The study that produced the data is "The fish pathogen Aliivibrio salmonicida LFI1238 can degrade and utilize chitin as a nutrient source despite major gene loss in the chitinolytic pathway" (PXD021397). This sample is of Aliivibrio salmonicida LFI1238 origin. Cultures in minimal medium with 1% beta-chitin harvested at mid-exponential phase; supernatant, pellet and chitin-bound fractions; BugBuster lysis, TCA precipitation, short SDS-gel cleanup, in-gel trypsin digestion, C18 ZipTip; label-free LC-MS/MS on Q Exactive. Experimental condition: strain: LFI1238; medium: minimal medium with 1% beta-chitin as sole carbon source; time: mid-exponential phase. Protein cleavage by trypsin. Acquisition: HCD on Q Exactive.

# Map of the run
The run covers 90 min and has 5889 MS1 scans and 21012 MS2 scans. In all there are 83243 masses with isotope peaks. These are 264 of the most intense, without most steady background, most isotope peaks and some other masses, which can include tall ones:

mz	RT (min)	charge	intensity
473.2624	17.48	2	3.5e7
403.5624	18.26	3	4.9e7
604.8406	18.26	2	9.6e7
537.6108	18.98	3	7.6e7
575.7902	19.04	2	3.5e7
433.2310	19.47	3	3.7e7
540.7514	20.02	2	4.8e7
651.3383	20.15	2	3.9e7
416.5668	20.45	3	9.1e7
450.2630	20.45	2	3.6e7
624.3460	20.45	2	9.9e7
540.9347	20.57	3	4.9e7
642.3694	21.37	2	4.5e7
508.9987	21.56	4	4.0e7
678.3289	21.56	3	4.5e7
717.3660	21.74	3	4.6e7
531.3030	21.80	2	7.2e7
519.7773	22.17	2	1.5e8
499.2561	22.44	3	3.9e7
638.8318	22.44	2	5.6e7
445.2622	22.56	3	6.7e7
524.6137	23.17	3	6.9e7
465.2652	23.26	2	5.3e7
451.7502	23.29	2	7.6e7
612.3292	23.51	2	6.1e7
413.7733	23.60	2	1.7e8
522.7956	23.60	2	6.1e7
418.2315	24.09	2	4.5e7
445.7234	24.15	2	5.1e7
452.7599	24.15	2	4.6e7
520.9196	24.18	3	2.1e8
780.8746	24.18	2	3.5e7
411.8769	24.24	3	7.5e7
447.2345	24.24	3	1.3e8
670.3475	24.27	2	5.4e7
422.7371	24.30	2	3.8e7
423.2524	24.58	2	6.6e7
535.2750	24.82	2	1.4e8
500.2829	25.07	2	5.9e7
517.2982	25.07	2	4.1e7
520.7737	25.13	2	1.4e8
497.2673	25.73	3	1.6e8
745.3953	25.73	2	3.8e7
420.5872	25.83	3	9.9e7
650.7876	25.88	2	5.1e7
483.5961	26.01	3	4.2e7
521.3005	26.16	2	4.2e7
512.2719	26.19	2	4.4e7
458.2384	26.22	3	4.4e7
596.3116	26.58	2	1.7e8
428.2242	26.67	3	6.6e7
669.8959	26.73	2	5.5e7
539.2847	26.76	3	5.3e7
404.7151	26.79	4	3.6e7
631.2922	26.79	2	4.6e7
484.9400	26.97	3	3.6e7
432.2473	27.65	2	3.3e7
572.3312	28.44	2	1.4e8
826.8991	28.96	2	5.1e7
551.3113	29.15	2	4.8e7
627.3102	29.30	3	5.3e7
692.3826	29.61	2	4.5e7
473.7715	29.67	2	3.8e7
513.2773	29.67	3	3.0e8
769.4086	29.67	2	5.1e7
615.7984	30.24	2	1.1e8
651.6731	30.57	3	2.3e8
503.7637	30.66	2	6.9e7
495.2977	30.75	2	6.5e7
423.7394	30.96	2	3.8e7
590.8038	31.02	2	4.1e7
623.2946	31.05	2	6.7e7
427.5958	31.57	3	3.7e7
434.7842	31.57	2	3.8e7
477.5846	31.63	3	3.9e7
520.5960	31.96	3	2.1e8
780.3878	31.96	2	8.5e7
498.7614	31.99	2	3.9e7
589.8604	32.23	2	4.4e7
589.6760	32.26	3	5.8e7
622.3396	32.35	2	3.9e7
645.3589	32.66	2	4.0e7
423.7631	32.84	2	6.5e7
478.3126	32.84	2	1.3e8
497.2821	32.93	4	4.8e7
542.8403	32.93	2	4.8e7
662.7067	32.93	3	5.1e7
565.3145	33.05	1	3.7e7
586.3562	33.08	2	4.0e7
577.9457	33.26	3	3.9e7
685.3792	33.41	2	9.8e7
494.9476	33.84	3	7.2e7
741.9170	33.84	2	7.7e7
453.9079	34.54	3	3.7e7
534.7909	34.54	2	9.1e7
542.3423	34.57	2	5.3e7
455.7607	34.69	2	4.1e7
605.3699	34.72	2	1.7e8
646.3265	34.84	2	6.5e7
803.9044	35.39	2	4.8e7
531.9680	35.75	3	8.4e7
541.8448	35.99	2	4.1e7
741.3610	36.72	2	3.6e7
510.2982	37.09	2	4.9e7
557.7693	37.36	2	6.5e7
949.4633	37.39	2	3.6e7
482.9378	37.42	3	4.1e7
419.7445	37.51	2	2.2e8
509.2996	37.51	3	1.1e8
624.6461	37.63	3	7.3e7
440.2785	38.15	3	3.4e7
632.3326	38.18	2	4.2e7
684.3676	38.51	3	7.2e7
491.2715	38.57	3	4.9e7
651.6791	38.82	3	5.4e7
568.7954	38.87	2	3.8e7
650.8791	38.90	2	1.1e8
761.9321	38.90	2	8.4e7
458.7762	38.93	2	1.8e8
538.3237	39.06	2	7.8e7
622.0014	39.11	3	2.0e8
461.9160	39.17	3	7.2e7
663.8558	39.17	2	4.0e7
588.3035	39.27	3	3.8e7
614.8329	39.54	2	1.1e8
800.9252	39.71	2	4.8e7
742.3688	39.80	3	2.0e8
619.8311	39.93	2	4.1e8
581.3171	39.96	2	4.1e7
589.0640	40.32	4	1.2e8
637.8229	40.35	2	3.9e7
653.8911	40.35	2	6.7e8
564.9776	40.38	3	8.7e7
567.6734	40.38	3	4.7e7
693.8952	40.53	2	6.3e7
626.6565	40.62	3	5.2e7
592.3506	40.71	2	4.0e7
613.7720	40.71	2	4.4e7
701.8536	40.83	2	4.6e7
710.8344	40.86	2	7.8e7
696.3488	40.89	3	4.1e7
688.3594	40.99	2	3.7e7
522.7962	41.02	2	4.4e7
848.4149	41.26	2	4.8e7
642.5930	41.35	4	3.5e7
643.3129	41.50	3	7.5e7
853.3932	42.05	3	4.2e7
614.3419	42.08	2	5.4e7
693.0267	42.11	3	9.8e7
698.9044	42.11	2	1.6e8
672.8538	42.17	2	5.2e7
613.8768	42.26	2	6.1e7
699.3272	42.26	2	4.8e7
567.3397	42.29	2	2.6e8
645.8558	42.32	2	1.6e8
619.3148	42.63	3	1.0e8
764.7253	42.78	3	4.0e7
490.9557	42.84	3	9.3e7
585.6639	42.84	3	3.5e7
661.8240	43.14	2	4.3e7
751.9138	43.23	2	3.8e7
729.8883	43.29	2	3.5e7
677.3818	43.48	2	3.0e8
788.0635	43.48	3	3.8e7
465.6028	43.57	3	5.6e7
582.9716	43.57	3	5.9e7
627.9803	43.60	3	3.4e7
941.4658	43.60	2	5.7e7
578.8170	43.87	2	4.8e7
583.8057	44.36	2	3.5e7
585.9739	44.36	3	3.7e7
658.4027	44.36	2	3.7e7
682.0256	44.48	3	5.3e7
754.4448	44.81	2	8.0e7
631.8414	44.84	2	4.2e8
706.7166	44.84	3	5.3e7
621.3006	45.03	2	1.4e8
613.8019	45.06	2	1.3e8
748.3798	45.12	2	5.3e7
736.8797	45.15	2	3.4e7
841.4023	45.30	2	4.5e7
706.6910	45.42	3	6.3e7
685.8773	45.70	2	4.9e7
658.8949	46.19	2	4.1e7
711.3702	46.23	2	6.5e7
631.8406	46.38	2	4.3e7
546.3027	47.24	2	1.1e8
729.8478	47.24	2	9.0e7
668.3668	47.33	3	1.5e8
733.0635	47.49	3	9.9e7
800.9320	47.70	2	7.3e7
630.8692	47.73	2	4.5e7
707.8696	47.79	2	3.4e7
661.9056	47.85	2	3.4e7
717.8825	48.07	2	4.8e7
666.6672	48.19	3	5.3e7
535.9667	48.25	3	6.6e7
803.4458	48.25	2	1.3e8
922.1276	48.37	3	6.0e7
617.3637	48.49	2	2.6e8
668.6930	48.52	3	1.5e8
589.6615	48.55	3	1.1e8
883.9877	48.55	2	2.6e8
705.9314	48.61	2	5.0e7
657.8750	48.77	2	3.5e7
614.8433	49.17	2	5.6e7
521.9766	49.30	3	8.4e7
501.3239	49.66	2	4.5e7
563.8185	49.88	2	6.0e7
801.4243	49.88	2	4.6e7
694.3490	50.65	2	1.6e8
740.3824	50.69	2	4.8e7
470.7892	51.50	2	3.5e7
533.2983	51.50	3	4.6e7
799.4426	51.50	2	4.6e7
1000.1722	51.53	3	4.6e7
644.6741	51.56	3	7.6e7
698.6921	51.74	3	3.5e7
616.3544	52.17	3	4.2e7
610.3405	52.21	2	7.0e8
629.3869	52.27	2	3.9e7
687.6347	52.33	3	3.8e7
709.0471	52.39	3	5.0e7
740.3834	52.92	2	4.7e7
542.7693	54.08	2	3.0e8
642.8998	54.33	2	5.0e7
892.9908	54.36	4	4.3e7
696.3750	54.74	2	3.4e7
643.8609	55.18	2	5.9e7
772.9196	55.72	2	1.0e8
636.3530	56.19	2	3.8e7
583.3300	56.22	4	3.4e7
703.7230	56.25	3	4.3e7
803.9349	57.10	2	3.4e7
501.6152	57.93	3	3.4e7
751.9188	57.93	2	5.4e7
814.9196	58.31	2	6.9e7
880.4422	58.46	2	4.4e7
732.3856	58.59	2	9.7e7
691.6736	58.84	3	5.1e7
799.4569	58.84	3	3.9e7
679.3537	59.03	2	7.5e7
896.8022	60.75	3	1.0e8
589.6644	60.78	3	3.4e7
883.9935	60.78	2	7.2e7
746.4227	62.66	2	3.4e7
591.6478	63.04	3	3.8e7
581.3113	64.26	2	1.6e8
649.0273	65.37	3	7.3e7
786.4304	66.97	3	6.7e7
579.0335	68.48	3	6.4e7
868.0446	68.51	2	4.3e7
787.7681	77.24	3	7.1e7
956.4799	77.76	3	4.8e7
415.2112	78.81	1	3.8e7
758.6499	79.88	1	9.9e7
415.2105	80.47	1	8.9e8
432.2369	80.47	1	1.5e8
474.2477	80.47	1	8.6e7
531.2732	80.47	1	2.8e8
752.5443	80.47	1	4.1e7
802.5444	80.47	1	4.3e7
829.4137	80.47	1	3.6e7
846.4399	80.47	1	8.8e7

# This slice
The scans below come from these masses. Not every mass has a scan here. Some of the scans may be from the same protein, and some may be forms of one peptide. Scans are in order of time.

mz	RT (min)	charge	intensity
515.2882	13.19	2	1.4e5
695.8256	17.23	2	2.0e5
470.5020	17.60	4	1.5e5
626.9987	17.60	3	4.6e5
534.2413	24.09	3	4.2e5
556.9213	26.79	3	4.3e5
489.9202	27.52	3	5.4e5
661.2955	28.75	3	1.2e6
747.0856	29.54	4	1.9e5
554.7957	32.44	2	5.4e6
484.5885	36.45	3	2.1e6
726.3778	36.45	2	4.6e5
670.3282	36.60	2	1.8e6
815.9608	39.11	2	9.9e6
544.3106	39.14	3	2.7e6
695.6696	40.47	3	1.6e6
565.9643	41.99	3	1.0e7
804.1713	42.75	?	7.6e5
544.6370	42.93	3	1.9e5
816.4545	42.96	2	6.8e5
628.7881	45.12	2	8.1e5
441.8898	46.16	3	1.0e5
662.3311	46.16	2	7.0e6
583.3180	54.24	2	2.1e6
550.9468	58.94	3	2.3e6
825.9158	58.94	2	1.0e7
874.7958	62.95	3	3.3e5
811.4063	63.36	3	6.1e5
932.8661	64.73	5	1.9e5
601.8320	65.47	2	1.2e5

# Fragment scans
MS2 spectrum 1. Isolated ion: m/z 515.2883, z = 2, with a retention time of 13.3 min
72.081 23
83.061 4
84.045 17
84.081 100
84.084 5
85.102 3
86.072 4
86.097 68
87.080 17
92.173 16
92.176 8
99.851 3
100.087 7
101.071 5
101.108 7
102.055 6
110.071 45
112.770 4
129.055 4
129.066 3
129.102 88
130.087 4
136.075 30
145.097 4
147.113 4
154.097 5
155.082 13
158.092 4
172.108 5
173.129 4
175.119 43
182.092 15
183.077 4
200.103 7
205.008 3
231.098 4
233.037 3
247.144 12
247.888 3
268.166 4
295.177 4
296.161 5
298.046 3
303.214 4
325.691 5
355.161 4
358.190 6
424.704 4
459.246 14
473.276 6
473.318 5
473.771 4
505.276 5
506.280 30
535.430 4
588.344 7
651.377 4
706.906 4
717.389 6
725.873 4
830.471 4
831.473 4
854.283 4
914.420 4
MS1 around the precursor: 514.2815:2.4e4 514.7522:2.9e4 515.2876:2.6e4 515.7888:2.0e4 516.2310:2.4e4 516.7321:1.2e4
Interpreted peaks: Imm-V at 72.081, Imm-E-H2O at 84.045, Imm-K-NH3 at 84.081, Imm-L/I at 86.097, a1 at 101.071, Imm-K at 101.108, Imm-E at 102.055, y1-NH3 at 158.092, a2 at 172.108, y1 at 175.119, b2-H2O at 182.092, b2-NH3 at 183.077, b2 at 200.103, b3-H2O at 295.177, b3-NH3 at 296.161, y2 at 303.214, y4 at 473.318, precursor-H2O++ at 506.280, y5 at 588.344, y6 at 717.389, y7 at 830.471, y7 isotope at 831.473
Peptide: QALEDAVKR
Confidence: 99%
Protein: asparagine synthase (glutamine-hydrolyzing) (asnB, B6EHL2)

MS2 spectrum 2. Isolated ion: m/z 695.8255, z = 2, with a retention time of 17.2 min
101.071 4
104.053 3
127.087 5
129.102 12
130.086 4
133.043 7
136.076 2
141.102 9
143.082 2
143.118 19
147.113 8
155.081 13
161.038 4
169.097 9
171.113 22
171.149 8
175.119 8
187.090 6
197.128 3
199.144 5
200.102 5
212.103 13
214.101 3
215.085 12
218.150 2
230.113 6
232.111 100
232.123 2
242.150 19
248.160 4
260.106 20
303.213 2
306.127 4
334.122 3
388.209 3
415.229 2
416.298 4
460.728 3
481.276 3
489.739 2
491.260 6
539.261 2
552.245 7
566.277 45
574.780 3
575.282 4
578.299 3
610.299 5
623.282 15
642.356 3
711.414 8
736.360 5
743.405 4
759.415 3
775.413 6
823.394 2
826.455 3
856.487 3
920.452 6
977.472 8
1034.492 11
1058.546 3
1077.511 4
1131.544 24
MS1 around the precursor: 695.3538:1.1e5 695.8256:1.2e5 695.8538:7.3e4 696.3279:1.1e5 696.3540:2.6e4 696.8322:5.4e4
Interpreted peaks: int PG-CO at 127.087, y1-H2O at 129.102, y1-NH3 at 130.086, a1 at 133.043, y1 at 147.113, int PG at 155.081, int VP at 197.128, int PGG at 212.103, y2 at 218.150, a2 at 232.111, b2 at 260.106, y9++ at 460.728, y5 at 552.245, y12++ at 566.277, y6 at 623.282, y7 at 736.360, y8 at 823.394, y9 at 920.452, y10 at 977.472, y11 at 1034.492, y12 at 1131.544
Peptide: C(+57.02)VPGGPSIAC(+57.02)SSAK
Confidence: 99%
Protein: asparagine synthase (glutamine-hydrolyzing) (asnB, B6EHL2)
Apparently also in the isolation window: AVAAGMNPM(+15.99)DLKR, charge 2, m/z 695.35; its peaks: b2 at 171.113, y1 at 175.119, b3 at 242.150, y2 at 303.213, y3 at 416.298, y6 at 775.413, y9 at 1077.511

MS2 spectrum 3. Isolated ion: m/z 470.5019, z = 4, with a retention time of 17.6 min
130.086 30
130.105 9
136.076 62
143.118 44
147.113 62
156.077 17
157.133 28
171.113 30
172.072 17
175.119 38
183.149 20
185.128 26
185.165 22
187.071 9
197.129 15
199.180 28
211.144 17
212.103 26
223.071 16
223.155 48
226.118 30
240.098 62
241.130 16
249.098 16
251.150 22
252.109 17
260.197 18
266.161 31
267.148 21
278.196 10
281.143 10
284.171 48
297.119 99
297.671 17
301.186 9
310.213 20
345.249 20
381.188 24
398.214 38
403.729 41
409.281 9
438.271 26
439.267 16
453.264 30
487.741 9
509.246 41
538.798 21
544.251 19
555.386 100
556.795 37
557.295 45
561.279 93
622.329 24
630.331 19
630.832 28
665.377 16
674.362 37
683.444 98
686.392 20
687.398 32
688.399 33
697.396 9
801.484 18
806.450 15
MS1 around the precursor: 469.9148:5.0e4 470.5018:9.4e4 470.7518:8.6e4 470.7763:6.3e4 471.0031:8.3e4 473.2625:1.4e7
Interpreted peaks: y1-NH3 at 130.086, Imm-Y at 136.076, y1 at 147.113, b2-H2O at 226.118, y2-H2O at 266.161, y2-NH3 at 267.148, y4++ at 281.143, y2 at 284.171, y3-NH3 at 381.188, y3 at 398.214, b7++ at 403.729, b8++ at 453.264, y8++ at 487.741, b4 at 509.246, b10++ at 538.798, y4-NH3 at 544.251, y4 at 561.279, b5 at 622.329, y5 at 674.362, b7 at 806.450
Peptide: DKQHILAVNGEIYNHK
Confidence: 99%
Protein: asparagine synthase (glutamine-hydrolyzing) (asnB, B6EHL2)

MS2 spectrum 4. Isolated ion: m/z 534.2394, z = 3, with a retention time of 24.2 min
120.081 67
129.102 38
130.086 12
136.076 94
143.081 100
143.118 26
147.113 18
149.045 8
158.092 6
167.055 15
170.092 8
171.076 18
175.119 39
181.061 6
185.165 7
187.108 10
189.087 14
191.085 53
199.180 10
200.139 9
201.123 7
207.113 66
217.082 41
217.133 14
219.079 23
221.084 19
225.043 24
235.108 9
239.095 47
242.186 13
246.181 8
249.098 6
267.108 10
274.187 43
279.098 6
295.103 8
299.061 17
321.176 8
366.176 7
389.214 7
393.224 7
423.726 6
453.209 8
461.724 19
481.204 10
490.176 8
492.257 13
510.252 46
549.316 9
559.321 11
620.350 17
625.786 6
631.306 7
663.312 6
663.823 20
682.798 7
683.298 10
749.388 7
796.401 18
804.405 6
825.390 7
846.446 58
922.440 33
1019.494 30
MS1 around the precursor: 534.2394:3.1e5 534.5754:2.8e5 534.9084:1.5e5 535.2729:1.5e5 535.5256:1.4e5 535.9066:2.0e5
Interpreted peaks: Imm-F at 120.081, y1-H2O at 129.102, y1-NH3 at 130.086, Imm-Y at 136.076, y1 at 147.113, a2 at 191.085, b2 at 219.079, y3 at 321.176, y8-NH3++ at 453.209, y8++ at 461.724, y9++ at 510.252, y5 at 631.306, y7 at 825.390, y8 at 922.440, y9 at 1019.494
Peptide: SMSEFPPGHFYSSK
Confidence: 99%
Protein: asparagine synthase (glutamine-hydrolyzing) (asnB, B6EHL2)

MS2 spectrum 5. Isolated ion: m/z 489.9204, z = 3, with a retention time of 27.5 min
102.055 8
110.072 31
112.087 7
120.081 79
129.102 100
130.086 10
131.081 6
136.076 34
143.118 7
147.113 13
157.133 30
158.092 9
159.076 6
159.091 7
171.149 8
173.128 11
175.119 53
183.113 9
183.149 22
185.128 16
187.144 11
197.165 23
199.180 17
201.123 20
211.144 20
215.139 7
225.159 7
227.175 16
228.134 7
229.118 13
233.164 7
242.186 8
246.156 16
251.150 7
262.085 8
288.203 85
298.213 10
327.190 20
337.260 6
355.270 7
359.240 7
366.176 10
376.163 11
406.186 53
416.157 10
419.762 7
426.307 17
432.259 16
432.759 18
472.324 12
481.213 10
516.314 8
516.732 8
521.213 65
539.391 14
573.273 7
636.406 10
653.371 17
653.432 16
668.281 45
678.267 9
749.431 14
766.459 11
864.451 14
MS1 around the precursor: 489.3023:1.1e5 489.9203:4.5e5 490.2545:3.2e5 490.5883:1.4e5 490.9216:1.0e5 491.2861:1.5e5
Interpreted peaks: Imm-R-NH3 at 112.087, Imm-F at 120.081, y1-NH3 at 158.092, y1 at 175.119, b2-NH3 at 225.159, b2 at 242.186, y2 at 246.156, int LLA at 298.213, b3-H2O at 337.260, b3 at 355.270, y3 at 406.186, b4 at 426.307, y4 at 521.213, b5 at 539.391, b6-NH3 at 636.406, b6 at 653.432, y5 at 668.281
Peptide: KLLALNM(+15.99)FDC(+57.02)AR
Confidence: 99%
Protein: asparagine synthase (glutamine-hydrolyzing) (asnB, B6EHL2)

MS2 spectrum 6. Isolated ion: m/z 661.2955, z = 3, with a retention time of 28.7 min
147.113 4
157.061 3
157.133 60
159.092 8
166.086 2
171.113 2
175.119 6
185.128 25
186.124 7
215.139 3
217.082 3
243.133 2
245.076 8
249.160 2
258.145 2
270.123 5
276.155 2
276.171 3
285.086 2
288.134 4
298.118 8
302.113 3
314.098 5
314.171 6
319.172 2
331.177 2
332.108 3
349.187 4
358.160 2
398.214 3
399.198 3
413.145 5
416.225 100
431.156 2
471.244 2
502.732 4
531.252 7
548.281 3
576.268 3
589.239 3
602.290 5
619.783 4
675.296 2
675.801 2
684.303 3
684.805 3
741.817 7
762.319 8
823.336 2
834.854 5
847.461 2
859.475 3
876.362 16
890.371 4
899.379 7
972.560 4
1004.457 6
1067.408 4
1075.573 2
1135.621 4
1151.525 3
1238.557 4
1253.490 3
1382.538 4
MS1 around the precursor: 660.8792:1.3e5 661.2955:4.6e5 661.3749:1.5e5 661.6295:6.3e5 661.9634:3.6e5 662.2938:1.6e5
Interpreted peaks: a2 at 157.133, Imm-W at 159.092, y1 at 175.119, b2 at 185.128, int IE-CO at 215.139, int ES at 217.082, int IE at 243.133, int DE at 245.076, int FK at 276.171, int WD at 302.113, int DES-H2O at 314.098, b3 at 314.171, y3 at 319.172, int DES at 332.108, y4-H2O at 398.214, y4-NH3 at 399.198, int EWD-H2O at 413.145, y4 at 416.225, int EWD at 431.156, y9++ at 502.732, y5 at 531.252, y10++ at 576.268, y6 at 602.290, y11++ at 619.783, y12-H2O++ at 675.296, y12-H2O++ isotope at 675.801, y12++ at 684.303, y12++ isotope at 684.805, y13++ at 741.817, y7 at 762.319, y14++ at 834.854, y8 at 876.362, y15-H2O++ at 890.371, y15++ at 899.379, y9 at 1004.457, y10 at 1151.525, y11 at 1238.557
Peptide: AIEWDESFKNC(+57.02)ADPSGR
Confidence: 99%
Protein: asparagine synthase (glutamine-hydrolyzing) (asnB, B6EHL2)

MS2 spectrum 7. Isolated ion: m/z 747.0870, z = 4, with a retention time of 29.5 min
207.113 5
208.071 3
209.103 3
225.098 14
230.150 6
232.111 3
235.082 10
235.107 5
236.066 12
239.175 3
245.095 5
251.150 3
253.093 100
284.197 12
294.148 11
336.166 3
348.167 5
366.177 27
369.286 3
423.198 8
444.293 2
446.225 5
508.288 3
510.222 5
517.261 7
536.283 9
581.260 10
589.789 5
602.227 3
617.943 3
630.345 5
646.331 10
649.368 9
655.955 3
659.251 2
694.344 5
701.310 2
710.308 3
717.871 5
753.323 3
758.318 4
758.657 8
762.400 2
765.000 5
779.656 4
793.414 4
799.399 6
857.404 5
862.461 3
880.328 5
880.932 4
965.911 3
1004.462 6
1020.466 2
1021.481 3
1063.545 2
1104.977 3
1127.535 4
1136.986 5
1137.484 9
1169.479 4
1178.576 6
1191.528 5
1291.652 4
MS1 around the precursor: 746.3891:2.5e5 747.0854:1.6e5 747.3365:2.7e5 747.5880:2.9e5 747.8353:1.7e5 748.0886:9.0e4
Interpreted peaks: a2 at 225.098, y2-CH4SO at 230.150, b2-H2O at 235.082, int PM(+15.99) at 245.095, int HI at 251.150, b2 at 253.093, int IGI at 284.197, y2 at 294.148, b3-H2O at 348.167, b3 at 366.177, b4 at 423.198, y4-CH4SO at 446.225, a5 at 508.288, y4 at 510.222, y5-CH4SO at 517.261, b5 at 536.283, y5 at 581.260, b16+++ at 617.943, y6-CH4SO at 630.345, b6 at 649.368, b17+++ at 655.955, y6 at 694.344, b18+++ at 710.308, y19+++ at 779.656, y7 at 857.404, y8 at 1020.466, y10-CH4SO at 1127.535, b19-H2O++ at 1137.484, y10 at 1191.528
Peptide: DHIGIIPM(+15.99)YHGYDEHGNYYIASEM(+15.99)K
Confidence: 99%
Protein: asparagine synthase (glutamine-hydrolyzing) (asnB, B6EHL2)

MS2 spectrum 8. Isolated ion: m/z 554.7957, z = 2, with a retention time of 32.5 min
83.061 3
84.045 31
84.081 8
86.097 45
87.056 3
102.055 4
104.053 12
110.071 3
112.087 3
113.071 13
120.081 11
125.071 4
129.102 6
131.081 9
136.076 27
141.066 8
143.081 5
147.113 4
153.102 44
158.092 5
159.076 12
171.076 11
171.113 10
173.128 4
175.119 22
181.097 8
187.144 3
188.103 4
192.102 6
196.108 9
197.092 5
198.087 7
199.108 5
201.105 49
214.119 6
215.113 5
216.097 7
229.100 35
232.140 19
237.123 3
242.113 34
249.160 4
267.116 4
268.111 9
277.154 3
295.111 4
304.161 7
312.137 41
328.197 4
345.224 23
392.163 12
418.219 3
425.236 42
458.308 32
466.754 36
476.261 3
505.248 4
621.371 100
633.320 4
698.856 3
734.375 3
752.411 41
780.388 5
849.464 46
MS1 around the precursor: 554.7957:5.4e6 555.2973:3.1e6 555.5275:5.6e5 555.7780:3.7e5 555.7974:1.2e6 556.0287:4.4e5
Interpreted peaks: Imm-L/I at 86.097, Imm-M at 104.053, Imm-R-NH3 at 112.087, a2 at 131.081, Imm-Y at 136.076, b2-H2O at 141.066, y1-NH3 at 158.092, b2 at 159.076, int LG at 171.113, y1 at 175.119, int TP-H2O at 181.097, int TP at 199.108, int PM-CO at 201.105, y2-NH3 at 215.113, int PM at 229.100, y2 at 232.140, b3-H2O at 242.113, int YL-CO at 249.160, int MY-CO at 267.116, int YL at 277.154, int MY at 295.111, y3-NH3 at 328.197, y3 at 345.224, int PMY at 392.163, y7++ at 425.236, y4 at 458.308, y8-H2O++ at 466.754, int PMYL at 505.248, y5 at 621.371, y6 at 752.411, y7 at 849.464
Peptide: ASTPMYLLGR
Confidence: 99%
Protein: asparagine synthase (glutamine-hydrolyzing) (asnB, B6EHL2)

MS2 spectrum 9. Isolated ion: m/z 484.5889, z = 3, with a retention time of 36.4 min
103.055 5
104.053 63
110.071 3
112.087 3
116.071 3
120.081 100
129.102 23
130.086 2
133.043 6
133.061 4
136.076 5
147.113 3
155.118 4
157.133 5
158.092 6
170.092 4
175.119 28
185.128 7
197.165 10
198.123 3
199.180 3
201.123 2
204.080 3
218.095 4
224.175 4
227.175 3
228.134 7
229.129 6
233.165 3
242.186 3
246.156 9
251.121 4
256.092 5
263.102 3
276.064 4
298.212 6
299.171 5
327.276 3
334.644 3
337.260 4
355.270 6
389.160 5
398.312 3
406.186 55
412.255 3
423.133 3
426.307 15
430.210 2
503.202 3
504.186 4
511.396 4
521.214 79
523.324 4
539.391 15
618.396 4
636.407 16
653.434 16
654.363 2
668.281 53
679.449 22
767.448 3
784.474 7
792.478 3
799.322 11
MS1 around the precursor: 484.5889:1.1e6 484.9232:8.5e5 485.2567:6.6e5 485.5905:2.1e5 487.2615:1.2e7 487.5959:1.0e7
Compared with scan 5, this peptide measures about 15.99 Da lighter. Recurring here: that scan's b4, b5, b6, y1, y2, y3, y4 and y5.
Interpreted peaks: Imm-M at 104.053, Imm-R-NH3 at 112.087, Imm-F at 120.081, Imm-C(cam) at 133.043, int LA-CO at 157.133, y1-NH3 at 158.092, y1 at 175.119, int LA at 185.128, int LL-CO at 199.180, b2-H2O at 224.175, int LL at 227.175, int LN at 228.134, y2-NH3 at 229.129, b2 at 242.186, y2 at 246.156, int FD at 263.102, int DC(+57.02) at 276.064, int LLA at 298.212, int ALN at 299.171, a3 at 327.276, y5++ at 334.644, b3-H2O at 337.260, b3 at 355.270, y3-NH3 at 389.160, a4 at 398.312, y3 at 406.186, int LALN at 412.255, int FDC(+57.02) at 423.133, b4 at 426.307, int ALNM at 430.210, y4-H2O at 503.202, y4-NH3 at 504.186, a5 at 511.396, y4 at 521.214, b5 at 539.391, b6-NH3 at 636.407, b6 at 653.434, y5 at 668.281, b7-NH3 at 767.448, b7 at 784.474, y6 at 799.322
Peptide: KLLALNMFDC(+57.02)AR
Confidence: 99%
Protein: asparagine synthase (glutamine-hydrolyzing) (asnB, B6EHL2)

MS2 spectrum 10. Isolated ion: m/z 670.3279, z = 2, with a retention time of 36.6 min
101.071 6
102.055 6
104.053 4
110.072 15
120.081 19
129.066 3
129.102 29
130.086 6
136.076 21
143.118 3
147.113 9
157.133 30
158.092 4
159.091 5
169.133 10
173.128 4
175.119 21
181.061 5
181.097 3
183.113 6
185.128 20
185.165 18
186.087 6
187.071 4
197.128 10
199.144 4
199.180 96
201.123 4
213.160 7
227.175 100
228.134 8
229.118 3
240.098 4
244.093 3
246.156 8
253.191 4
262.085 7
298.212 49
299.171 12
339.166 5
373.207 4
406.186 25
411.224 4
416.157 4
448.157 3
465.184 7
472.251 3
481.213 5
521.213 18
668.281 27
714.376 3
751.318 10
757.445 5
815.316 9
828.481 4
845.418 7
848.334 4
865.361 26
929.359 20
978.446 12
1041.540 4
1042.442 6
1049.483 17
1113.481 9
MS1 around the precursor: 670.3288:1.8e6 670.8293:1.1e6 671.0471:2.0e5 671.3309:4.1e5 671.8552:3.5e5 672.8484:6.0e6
Compared with scan 5, the neutral mass is about 128.10 Da lighter. The peaks in common include scan 5's y1, y2, y3, y4 and y5. Shifted by that mass: scan 5's b3 to 227.175 (b2 here), b4 to 298.212 (b3 here).
Interpreted peaks: Imm-M at 104.053, Imm-F at 120.081, int LA-CO at 157.133, y1-NH3 at 158.092, y1 at 175.119, int LA at 185.128, a2 at 199.180, b2 at 227.175, int LN at 228.134, y2 at 246.156, int NM(+15.99) at 262.085, b3 at 298.212, int ALN at 299.171, y3 at 406.186, y7++ at 465.184, y4 at 521.213, y5 at 668.281, y6-CH4SO at 751.318, y6 at 815.316, y7-CH4SO at 865.361, y7 at 929.359, y8-CH4SO at 978.446, y8 at 1042.442, y9-CH4SO at 1049.483, y9 at 1113.481
Peptide: LLALNM(+15.99)FDC(+57.02)AR
Confidence: 99%
Protein: asparagine synthase (glutamine-hydrolyzing) (asnB, B6EHL2)

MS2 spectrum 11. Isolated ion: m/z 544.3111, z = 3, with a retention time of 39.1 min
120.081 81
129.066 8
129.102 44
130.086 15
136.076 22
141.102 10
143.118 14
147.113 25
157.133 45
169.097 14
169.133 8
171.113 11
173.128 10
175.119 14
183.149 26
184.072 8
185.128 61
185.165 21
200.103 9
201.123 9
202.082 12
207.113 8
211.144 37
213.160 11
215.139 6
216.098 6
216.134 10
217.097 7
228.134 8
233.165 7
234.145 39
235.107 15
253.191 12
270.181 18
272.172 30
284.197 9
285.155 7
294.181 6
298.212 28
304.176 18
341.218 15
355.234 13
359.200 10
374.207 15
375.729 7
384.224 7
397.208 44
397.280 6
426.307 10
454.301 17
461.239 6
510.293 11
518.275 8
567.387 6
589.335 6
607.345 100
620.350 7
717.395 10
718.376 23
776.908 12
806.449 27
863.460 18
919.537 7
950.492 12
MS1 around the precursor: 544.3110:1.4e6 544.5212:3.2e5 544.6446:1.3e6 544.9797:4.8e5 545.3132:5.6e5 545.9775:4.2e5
Interpreted peaks: int GA at 129.066, y1-H2O at 129.102, y1-NH3 at 130.086, Imm-Y at 136.076, int GL-CO at 143.118, y1 at 147.113, a2 at 157.133, int GL at 171.113, int PL-CO at 183.149, int NS-H2O at 184.072, b2 at 185.128, int IV-CO at 185.165, int AQ at 200.103, int NS at 202.082, int PL at 211.144, int IV at 213.160, int SGA at 216.098, y2-H2O at 216.134, int LN at 228.134, y2 at 234.145, int IVG at 270.181, int AIV at 284.197, int GLN at 285.155, b3 at 298.212, y5++ at 304.176, int AIVG at 341.218, y6-H2O++ at 359.200, int PLY at 374.207, int VGLN at 384.224, y3 at 397.208, b4 at 397.280, a5 at 426.307, b5 at 454.301, int PLYS at 461.239, y4 at 510.293, b6 at 567.387, y5-H2O at 589.335, y5 at 607.345, y6-H2O at 717.395, y6-NH3 at 718.376, y8 at 863.460, y9 at 950.492
Peptide: LAIVGLNSGAQPLYSK
Confidence: 99%
Protein: asparagine synthase (glutamine-hydrolyzing) (asnB, B6EHL2)

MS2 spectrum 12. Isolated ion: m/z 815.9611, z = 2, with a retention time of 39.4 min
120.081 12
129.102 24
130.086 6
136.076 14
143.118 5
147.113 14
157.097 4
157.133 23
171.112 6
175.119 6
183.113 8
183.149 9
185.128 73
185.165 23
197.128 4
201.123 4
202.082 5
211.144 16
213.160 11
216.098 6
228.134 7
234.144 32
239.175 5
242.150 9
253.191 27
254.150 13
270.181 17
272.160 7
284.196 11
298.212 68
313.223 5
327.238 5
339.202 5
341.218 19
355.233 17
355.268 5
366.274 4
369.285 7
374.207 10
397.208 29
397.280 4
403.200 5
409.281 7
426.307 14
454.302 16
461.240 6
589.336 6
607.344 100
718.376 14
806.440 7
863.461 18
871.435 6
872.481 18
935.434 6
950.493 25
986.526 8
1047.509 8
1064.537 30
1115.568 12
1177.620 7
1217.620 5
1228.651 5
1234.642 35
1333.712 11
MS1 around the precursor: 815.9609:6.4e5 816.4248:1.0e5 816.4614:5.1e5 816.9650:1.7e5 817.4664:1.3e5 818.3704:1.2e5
Same neutral mass as scan 11, in a different charge state and at about the same time. Recurring here: that scan's b4, b5, y1, y2, y3, y5, y8 and y9.
Interpreted peaks: y1-H2O at 129.102, y1-NH3 at 130.086, Imm-Y at 136.076, int GL-CO at 143.118, y1 at 147.113, int VG at 157.097, a2 at 157.133, int GL at 171.112, int PL-CO at 183.149, b2 at 185.128, int IV-CO at 185.165, int NS at 202.082, int PL at 211.144, int IV at 213.160, int SGA at 216.098, int LN at 228.134, y2 at 234.144, int IVG at 270.181, int AIV at 284.196, b3 at 298.212, int QPL at 339.202, int AIVG at 341.218, a4 at 369.285, int PLY at 374.207, y3 at 397.208, b4 at 397.280, a5 at 426.307, b5 at 454.302, int PLYS at 461.240, y5-H2O at 589.336, y5 at 607.344, y6-NH3 at 718.376, y7 at 806.440, y8 at 863.461, y9 at 950.493, y10-NH3 at 1047.509, y10 at 1064.537, y11 at 1177.620, y12-NH3 at 1217.620, y12 at 1234.642, y13 at 1333.712
Peptide: LAIVGLNSGAQPLYSK
Confidence: 99%
Protein: asparagine synthase (glutamine-hydrolyzing) (asnB, B6EHL2)
Apparently also in the isolation window: LSAMIENPELTISGR, charge 2, m/z 815.93; its peaks: y1 at 175.119, b2 at 201.123, b3 at 272.160, b4 at 403.200, y8 at 872.481, y9 at 986.526, y10 at 1115.568, y11 at 1228.651

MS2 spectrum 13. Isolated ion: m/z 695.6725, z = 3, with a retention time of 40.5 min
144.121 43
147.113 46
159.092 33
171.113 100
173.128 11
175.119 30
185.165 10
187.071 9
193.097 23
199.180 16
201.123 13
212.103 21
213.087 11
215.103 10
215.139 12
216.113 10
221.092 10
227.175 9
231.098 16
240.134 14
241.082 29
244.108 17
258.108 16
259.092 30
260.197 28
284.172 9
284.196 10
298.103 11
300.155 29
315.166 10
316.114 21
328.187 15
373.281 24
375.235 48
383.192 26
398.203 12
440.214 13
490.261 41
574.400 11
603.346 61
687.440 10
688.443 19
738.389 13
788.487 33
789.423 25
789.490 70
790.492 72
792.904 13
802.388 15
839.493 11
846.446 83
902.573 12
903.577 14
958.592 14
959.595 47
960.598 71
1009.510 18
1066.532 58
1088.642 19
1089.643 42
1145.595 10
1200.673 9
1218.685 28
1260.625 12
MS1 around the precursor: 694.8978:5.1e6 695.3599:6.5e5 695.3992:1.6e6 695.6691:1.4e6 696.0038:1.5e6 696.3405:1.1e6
Interpreted peaks: Imm-W at 159.092, y1 at 175.119, b2-NH3 at 240.134, y3 at 375.235, y4 at 490.261, y5 at 603.346, y6 at 789.423, y7 at 846.446, y8 at 1009.510, y9 at 1066.532
Peptide: QKEQFSDGVGYGWIDSLR
Confidence: 90%
Protein: asparagine synthase (glutamine-hydrolyzing) (asnB, B6EHL2)

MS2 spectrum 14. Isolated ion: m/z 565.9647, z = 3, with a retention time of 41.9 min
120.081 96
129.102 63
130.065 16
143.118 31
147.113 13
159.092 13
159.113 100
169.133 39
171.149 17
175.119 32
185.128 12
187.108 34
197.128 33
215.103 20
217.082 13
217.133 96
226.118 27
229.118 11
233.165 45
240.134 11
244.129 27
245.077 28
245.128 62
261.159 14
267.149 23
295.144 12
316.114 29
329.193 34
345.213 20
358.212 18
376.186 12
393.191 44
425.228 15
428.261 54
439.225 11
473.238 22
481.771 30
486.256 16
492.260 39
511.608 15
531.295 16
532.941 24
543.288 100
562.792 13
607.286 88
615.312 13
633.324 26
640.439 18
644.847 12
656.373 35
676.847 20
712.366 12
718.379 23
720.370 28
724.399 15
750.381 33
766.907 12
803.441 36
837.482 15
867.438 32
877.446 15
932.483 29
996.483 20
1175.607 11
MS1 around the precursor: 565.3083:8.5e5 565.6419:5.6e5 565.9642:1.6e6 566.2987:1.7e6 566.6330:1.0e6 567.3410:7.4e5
Interpreted peaks: Imm-F at 120.081, a2 at 169.133, y1 at 175.119, b2 at 197.128, y5-H2O++ at 295.144, y3-CH4SO at 329.193, int PFL at 358.212, int FLD at 376.186, y3 at 393.191, y4-CH4SO at 428.261, int PFLD at 473.238, int LDKE at 486.256, y4 at 492.260, y13+++ at 532.941, y5-CH4SO at 543.288, y9++ at 562.792, y5 at 607.286, y11-CH4SO++ at 644.847, y6-CH4SO at 656.373, y11++ at 676.847, y12-CH4SO++ at 718.379, y6 at 720.370, y12++ at 750.381, y7-CH4SO at 803.441, y7 at 867.438, y8-CH4SO at 932.483, y8 at 996.483, y10-CH4SO at 1175.607
Peptide: VPFLDKEFIDVAM(+15.99)R
Confidence: 99%
Protein: asparagine synthase (glutamine-hydrolyzing) (asnB, B6EHL2)

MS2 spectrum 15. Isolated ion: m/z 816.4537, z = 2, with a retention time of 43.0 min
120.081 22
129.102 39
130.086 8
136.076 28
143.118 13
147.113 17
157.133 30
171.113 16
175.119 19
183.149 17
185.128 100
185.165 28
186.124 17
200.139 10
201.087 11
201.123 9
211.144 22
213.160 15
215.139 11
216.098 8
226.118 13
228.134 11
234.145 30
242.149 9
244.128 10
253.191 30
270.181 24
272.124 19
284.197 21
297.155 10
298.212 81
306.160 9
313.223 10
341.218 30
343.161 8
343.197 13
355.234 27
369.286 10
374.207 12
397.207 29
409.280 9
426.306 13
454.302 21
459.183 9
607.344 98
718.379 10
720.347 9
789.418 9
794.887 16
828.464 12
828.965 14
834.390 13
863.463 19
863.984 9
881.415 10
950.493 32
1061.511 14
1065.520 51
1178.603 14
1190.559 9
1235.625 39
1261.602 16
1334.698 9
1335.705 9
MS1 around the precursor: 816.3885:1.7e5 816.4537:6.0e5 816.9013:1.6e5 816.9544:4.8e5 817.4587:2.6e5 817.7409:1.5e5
Relative to scan 11, the neutral mass is about 0.98 Da heavier. Recurring here: that scan's b3, b5, y1, y2, y3, y5, y8 and y9.
Interpreted peaks: y1-H2O at 129.102, y1-NH3 at 130.086, Imm-Y at 136.076, int GL-CO at 143.118, y1 at 147.113, a2 at 157.133, int GL at 171.113, int PL-CO at 183.149, b2 at 185.128, int IV-CO at 185.165, int PL at 211.144, int IV at 213.160, int SGA at 216.098, int QP at 226.118, y2 at 234.145, int IVG at 270.181, int AIV at 284.197, int AQP at 297.155, b3 at 298.212, int AIVG at 341.218, int PLY at 374.207, y3 at 397.207, a5 at 426.306, b5 at 454.302, y5 at 607.344, y6-NH3 at 718.379, y7-NH3 at 789.418, y8 at 863.463, y9 at 950.493, y10 at 1065.520, y11 at 1178.603, y12 at 1235.625, y13 at 1334.698, y13 isotope at 1335.705
Peptide: LAIVGLN(+0.98)SGAQPLYSK
Confidence: 99%
Protein: asparagine synthase (glutamine-hydrolyzing) (asnB, B6EHL2)

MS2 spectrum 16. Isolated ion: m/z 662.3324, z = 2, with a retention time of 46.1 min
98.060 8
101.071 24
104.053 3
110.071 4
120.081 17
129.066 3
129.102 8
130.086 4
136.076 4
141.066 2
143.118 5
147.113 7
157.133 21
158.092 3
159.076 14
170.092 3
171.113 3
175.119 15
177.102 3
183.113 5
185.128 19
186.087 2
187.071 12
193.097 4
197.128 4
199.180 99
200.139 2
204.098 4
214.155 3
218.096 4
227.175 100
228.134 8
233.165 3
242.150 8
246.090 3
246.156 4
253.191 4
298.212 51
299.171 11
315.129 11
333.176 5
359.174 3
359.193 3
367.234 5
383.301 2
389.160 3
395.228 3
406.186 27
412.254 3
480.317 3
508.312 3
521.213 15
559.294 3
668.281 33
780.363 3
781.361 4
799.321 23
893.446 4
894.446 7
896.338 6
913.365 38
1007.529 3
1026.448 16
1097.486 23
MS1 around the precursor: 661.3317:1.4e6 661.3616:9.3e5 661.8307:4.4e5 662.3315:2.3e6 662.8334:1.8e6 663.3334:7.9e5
Compared with scan 10, the neutral mass is about 15.99 Da lighter. Shared peaks include that scan's b2, b3, y1, y2, y3, y4 and y5. Moved by the same mass: scan 10's y6 to 799.321, y7 to 913.365, y8 to 1026.448, y9 to 1097.486.
Interpreted peaks: Imm-M at 104.053, Imm-F at 120.081, int LA-CO at 157.133, y1-NH3 at 158.092, y1 at 175.119, int LA at 185.128, a2 at 199.180, int LN-CO at 200.139, int NM-CO at 218.096, b2 at 227.175, int LN at 228.134, int NM at 246.090, y2 at 246.156, b3 at 298.212, int ALN at 299.171, int LNM at 359.174, y3-NH3 at 389.160, y3 at 406.186, int LALN at 412.254, b5-NH3 at 508.312, y4 at 521.213, y5 at 668.281, y6 at 799.321, y7-NH3 at 896.338, y7 at 913.365, y8 at 1026.448, y9 at 1097.486
Peptide: LLALNMFDC(+57.02)AR
Confidence: 99%
Protein: asparagine synthase (glutamine-hydrolyzing) (asnB, B6EHL2)

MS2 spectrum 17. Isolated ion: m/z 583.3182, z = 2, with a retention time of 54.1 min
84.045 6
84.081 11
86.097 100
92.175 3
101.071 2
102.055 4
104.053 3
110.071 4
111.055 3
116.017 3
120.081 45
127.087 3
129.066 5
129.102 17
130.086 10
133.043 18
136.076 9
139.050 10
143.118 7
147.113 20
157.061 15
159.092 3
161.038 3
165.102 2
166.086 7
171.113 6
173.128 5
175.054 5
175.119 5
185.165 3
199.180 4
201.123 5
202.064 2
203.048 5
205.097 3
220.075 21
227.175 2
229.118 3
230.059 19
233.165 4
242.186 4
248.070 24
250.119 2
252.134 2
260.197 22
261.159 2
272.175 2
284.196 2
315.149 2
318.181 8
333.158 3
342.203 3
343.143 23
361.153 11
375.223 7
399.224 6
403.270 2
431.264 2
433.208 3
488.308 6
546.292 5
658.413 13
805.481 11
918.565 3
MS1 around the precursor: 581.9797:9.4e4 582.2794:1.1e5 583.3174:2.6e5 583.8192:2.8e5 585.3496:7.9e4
Interpreted peaks: Imm-K-NH3 at 84.081, Imm-L/I at 86.097, Imm-F at 120.081, y1-H2O at 129.102, y1-NH3 at 130.086, a1 at 133.043, int GI-CO at 143.118, y1 at 147.113, int GI at 171.113, int SI-CO at 173.128, int IL-CO at 199.180, int SI at 201.123, int FG at 205.097, a2 at 220.075, int IL at 227.175, int LD at 229.118, b2-H2O at 230.059, int IF-CO at 233.165, y2-H2O at 242.186, b2 at 248.070, y2 at 260.197, int IF at 261.159, int GIL at 284.196, int IFG at 318.181, a3 at 333.158, int ILD at 342.203, b3-H2O at 343.143, b3 at 361.153, y3 at 375.223, int GILD at 399.224, int IFGI at 431.264, y4 at 488.308, y6 at 658.413, y7 at 805.481, y8 at 918.565
Peptide: C(+57.02)SIFGILDIK
Confidence: 99%
Protein: asparagine synthase (glutamine-hydrolyzing) (asnB, B6EHL2)

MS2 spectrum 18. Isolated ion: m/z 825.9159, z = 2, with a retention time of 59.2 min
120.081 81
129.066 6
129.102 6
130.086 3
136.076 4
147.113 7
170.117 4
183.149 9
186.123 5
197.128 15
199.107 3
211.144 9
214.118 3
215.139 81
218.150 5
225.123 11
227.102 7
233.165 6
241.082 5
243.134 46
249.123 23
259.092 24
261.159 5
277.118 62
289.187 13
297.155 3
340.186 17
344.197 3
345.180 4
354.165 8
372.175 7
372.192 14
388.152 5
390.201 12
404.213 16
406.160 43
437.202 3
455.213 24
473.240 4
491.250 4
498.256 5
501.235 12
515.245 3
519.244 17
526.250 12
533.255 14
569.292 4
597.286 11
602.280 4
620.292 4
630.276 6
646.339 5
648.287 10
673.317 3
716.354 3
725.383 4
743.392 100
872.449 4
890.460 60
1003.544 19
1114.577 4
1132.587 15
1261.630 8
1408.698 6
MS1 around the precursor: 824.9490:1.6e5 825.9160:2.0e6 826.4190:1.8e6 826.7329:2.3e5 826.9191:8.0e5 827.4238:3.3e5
Interpreted peaks: Imm-F at 120.081, y1-H2O at 129.102, y1-NH3 at 130.086, y1 at 147.113, int PL-CO at 183.149, int PL at 211.144, a2 at 215.139, y2 at 218.150, b2-H2O at 225.123, int IF-CO at 233.165, int EE-H2O at 241.082, b2 at 243.134, int FE-CO at 249.123, int EE at 259.092, int IF at 261.159, int FE at 277.118, y3 at 289.187, int PLE at 340.186, int EEL-H2O at 354.165, int EEL at 372.175, b3-H2O at 372.192, int FEE-H2O at 388.152, b3 at 390.201, y4 at 404.213, int FEE at 406.160, int PLED at 455.213, a4 at 491.250, b4-H2O at 501.235, y5-H2O at 515.245, b4 at 519.244, int PLEDA at 526.250, y5 at 533.255, int PLEDAA at 597.286, a5 at 620.292, b5-H2O at 630.276, y6 at 646.339, b5 at 648.287, y7-H2O at 725.383, y7 at 743.392, y8-H2O at 872.449, y8 at 890.460, y9 at 1003.544, y10-H2O at 1114.577, y10 at 1132.587, y11 at 1261.630, y12 at 1408.698
Peptide: EIFEELFPLEDAAK
Confidence: 99%
Protein: asparagine synthase (glutamine-hydrolyzing) (asnB, B6EHL2)

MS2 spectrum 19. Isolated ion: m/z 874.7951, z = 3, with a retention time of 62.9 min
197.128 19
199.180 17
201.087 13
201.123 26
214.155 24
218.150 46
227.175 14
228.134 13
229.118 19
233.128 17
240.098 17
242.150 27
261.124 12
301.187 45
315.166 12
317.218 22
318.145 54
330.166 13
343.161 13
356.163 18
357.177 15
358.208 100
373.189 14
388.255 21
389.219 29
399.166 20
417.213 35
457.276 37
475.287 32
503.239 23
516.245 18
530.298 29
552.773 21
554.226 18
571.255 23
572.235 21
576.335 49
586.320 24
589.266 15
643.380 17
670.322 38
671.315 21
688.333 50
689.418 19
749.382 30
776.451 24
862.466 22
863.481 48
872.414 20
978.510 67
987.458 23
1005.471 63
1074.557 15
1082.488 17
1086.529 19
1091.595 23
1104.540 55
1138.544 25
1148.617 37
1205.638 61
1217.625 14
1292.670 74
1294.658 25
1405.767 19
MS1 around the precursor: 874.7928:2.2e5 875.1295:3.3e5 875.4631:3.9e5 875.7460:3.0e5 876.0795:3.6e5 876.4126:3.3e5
Interpreted peaks: int VP at 197.128, int LL-CO at 199.180, y2-NH3 at 201.123, a2 at 214.155, y2 at 218.150, int LL at 227.175, int GGL at 228.134, int LD at 229.118, int PY-CO at 233.128, b2 at 242.150, int PY at 261.124, int LSGG at 315.166, y3 at 317.218, int PYG at 318.145, int GGLD at 343.161, b3-NH3 at 356.163, b3 at 373.189, y4 at 388.255, int VPYG at 417.213, y5-H2O at 457.276, y5 at 475.287, int PYGVL at 530.298, b5-H2O at 571.255, b5-NH3 at 572.235, y6 at 576.335, b5 at 589.266, int PYGVLL at 643.380, b6-H2O at 670.322, b6 at 688.333, y7 at 689.418, y8 at 776.451, y9 at 863.481, y10 at 978.510, b9-H2O at 987.458, b9 at 1005.471, b10-H2O at 1086.529, y11 at 1091.595, b10 at 1104.540, y12 at 1148.617, y13 at 1205.638, b11 at 1217.625, y14 at 1292.670
Peptide: QLMTDVPYGVLLSGGLDSSITSAVAK
Confidence: 99%
Protein: asparagine synthase (glutamine-hydrolyzing) (asnB, B6EHL2)

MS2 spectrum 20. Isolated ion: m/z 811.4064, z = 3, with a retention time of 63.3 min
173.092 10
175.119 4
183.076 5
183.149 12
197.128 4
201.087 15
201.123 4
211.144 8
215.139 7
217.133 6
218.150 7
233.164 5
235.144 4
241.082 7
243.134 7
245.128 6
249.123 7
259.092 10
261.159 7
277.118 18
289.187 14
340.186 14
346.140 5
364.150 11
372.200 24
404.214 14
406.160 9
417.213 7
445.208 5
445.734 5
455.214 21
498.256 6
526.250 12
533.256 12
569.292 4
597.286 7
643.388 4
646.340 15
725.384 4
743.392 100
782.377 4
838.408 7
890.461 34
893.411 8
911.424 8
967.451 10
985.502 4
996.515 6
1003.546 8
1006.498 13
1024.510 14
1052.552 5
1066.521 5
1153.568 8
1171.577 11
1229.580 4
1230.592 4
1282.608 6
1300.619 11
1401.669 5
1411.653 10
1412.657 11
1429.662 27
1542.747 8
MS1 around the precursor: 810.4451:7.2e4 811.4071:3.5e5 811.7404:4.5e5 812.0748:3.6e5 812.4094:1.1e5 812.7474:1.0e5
Against scan 18, the neutral mass is about 781.38 Da heavier. Shared peaks include scan 18's y2, y3, y4, y5, y6, y7, y8 and y9. Shifted by that mass: scan 18's b2 to 1024.510 (b8 here), b3 to 1171.577 (b9 here), b4 to 1300.619 (b10 here), b5 to 1429.662 (b11 here).
Interpreted peaks: a2 at 173.092, b2-H2O at 183.076, int PL-CO at 183.149, b2 at 201.087, y2-NH3 at 201.123, int PL at 211.144, int EI-CO at 215.139, int FP-CO at 217.133, y2 at 218.150, int IF-CO at 233.164, int EE-H2O at 241.082, int EI at 243.134, int FP at 245.128, int FE-CO at 249.123, int EE at 259.092, int IF at 261.159, int FE at 277.118, y3 at 289.187, int PLE at 340.186, b3-H2O at 346.140, b3 at 364.150, y7++ at 372.200, y4 at 404.214, int FEE at 406.160, b4-H2O at 445.208, y8++ at 445.734, int PLED at 455.214, int PLEDA at 526.250, y5 at 533.256, int PLEDAA at 597.286, y6 at 646.340, y7-H2O at 725.384, y7 at 743.392, b6 at 782.377, y8 at 890.461, b7-H2O at 893.411, b7 at 911.424, y16++ at 985.502, a8 at 996.515, y9 at 1003.546, b8-H2O at 1006.498, b8 at 1024.510, b9-H2O at 1153.568, b9 at 1171.577, b10-H2O at 1282.608, b10 at 1300.619, a11 at 1401.669, b11-H2O at 1411.653, b11-H2O isotope at 1412.657, b11 at 1429.662, b12 at 1542.747
Peptide: EAYVYREIFEELFPLEDAAK
Confidence: 99%
Protein: asparagine synthase (glutamine-hydrolyzing) (asnB, B6EHL2)

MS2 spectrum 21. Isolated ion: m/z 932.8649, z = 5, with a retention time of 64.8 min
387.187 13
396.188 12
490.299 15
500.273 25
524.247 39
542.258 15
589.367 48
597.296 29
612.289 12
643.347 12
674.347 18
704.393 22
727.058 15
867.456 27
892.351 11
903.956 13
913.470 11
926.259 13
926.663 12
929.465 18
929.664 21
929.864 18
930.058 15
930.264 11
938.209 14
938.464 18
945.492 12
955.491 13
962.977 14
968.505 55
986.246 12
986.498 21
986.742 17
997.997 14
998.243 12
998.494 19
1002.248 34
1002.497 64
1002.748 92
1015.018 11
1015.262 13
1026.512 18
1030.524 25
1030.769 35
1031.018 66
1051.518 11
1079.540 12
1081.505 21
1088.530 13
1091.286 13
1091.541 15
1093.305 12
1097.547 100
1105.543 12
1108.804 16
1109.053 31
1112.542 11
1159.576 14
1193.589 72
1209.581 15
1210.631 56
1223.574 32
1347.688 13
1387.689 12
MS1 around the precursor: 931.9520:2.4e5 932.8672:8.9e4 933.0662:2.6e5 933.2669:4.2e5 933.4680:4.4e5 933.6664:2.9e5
Interpreted peaks: b4-H2O at 396.188, y4 at 490.299, b5-H2O at 524.247, b5 at 542.258, y5 at 589.367, y11++ at 674.347, y6 at 704.393, y7 at 867.456, precursor-NH3^5 at 929.465, precursor-NH3^5 isotope at 929.664, precursor-NH3^5 2nd isotope at 929.864, precursor-NH3^5 3rd isotope at 930.058, y8 at 968.505, y9-H2O at 1079.540, y9 at 1097.547, y10 at 1210.631, y11 at 1347.688
Peptide: EVANQIGTVHHEM(+15.99)TYTIQEGLDAIRDVIYHIETYDVTTIR
Confidence: 60%
Other contenders: none of these (40%)
Protein: asparagine synthase (glutamine-hydrolyzing) (asnB, B6EHL2), if the peptide is right

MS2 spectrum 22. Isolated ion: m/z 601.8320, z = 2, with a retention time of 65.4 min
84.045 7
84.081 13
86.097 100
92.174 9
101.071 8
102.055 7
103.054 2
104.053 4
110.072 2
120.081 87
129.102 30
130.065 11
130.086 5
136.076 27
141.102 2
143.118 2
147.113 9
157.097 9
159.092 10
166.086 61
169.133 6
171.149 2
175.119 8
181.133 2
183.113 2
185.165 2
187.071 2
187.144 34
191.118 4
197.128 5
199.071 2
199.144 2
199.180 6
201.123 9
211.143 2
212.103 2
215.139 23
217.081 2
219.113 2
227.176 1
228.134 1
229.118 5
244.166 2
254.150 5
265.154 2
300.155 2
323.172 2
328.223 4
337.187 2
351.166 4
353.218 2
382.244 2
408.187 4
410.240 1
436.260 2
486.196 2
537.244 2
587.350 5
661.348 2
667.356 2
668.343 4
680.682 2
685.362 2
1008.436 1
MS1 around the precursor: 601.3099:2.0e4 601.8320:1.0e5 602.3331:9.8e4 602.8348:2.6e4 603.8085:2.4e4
Interpreted peaks: none made
Peptide: unknown

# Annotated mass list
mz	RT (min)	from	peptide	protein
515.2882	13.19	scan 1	QALEDAVKR	asnB
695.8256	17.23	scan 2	C(+57.02)VPGGPSIAC(+57.02)SSAK	asnB
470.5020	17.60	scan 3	DKQHILAVNGEIYNHK	asnB
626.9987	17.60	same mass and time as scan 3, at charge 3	DKQHILAVNGEIYNHK	asnB
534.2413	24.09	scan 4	SMSEFPPGHFYSSK	asnB
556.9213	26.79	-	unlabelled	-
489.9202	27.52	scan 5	KLLALNM(+15.99)FDC(+57.02)AR	asnB
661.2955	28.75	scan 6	AIEWDESFKNC(+57.02)ADPSGR	asnB
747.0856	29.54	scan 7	DHIGIIPM(+15.99)YHGYDEHGNYYIASEM(+15.99)K	asnB
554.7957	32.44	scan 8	ASTPMYLLGR	asnB
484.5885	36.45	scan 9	KLLALNMFDC(+57.02)AR	asnB
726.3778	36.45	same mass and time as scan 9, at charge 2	KLLALNMFDC(+57.02)AR	asnB
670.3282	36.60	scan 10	LLALNM(+15.99)FDC(+57.02)AR	asnB
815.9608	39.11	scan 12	LAIVGLNSGAQPLYSK	asnB
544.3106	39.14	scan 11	LAIVGLNSGAQPLYSK	asnB
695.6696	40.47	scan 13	QKEQFSDGVGYGWIDSLR	asnB
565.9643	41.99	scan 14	VPFLDKEFIDVAM(+15.99)R	asnB
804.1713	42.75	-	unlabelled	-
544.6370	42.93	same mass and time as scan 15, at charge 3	LAIVGLN(+0.98)SGAQPLYSK	asnB
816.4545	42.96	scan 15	LAIVGLN(+0.98)SGAQPLYSK	asnB
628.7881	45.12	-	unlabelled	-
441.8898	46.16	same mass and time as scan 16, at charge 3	LLALNMFDC(+57.02)AR	asnB
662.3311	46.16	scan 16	LLALNMFDC(+57.02)AR	asnB
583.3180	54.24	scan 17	C(+57.02)SIFGILDIK	asnB
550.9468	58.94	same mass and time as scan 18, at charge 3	EIFEELFPLEDAAK	asnB
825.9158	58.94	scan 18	EIFEELFPLEDAAK	asnB
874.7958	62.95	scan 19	QLMTDVPYGVLLSGGLDSSITSAVAK	asnB
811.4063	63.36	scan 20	EAYVYREIFEELFPLEDAAK	asnB
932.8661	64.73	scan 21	EVANQIGTVHHEM(+15.99)TYTIQEGLDAIRDVIYHIETYDVTTIR (uncertain)	asnB, if the peptide is right
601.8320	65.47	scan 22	unlabelled	-

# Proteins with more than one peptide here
- Scans 1, 2, 3, 4, 5, 6, 7, 8, 9, 10, 11, 12, 13, 14, 15, 16, 17, 18, 19 and 20: 16 peptides of asparagine synthase (glutamine-hydrolyzing) (asnB, B6EHL2). These scans cover residues 2-11, 51-82, 139-163, 171-184, 214-248, 326-335, 377-388, 402-415, 449-466 and 494-544 of its 555 residues. Scan 21 may belong here too.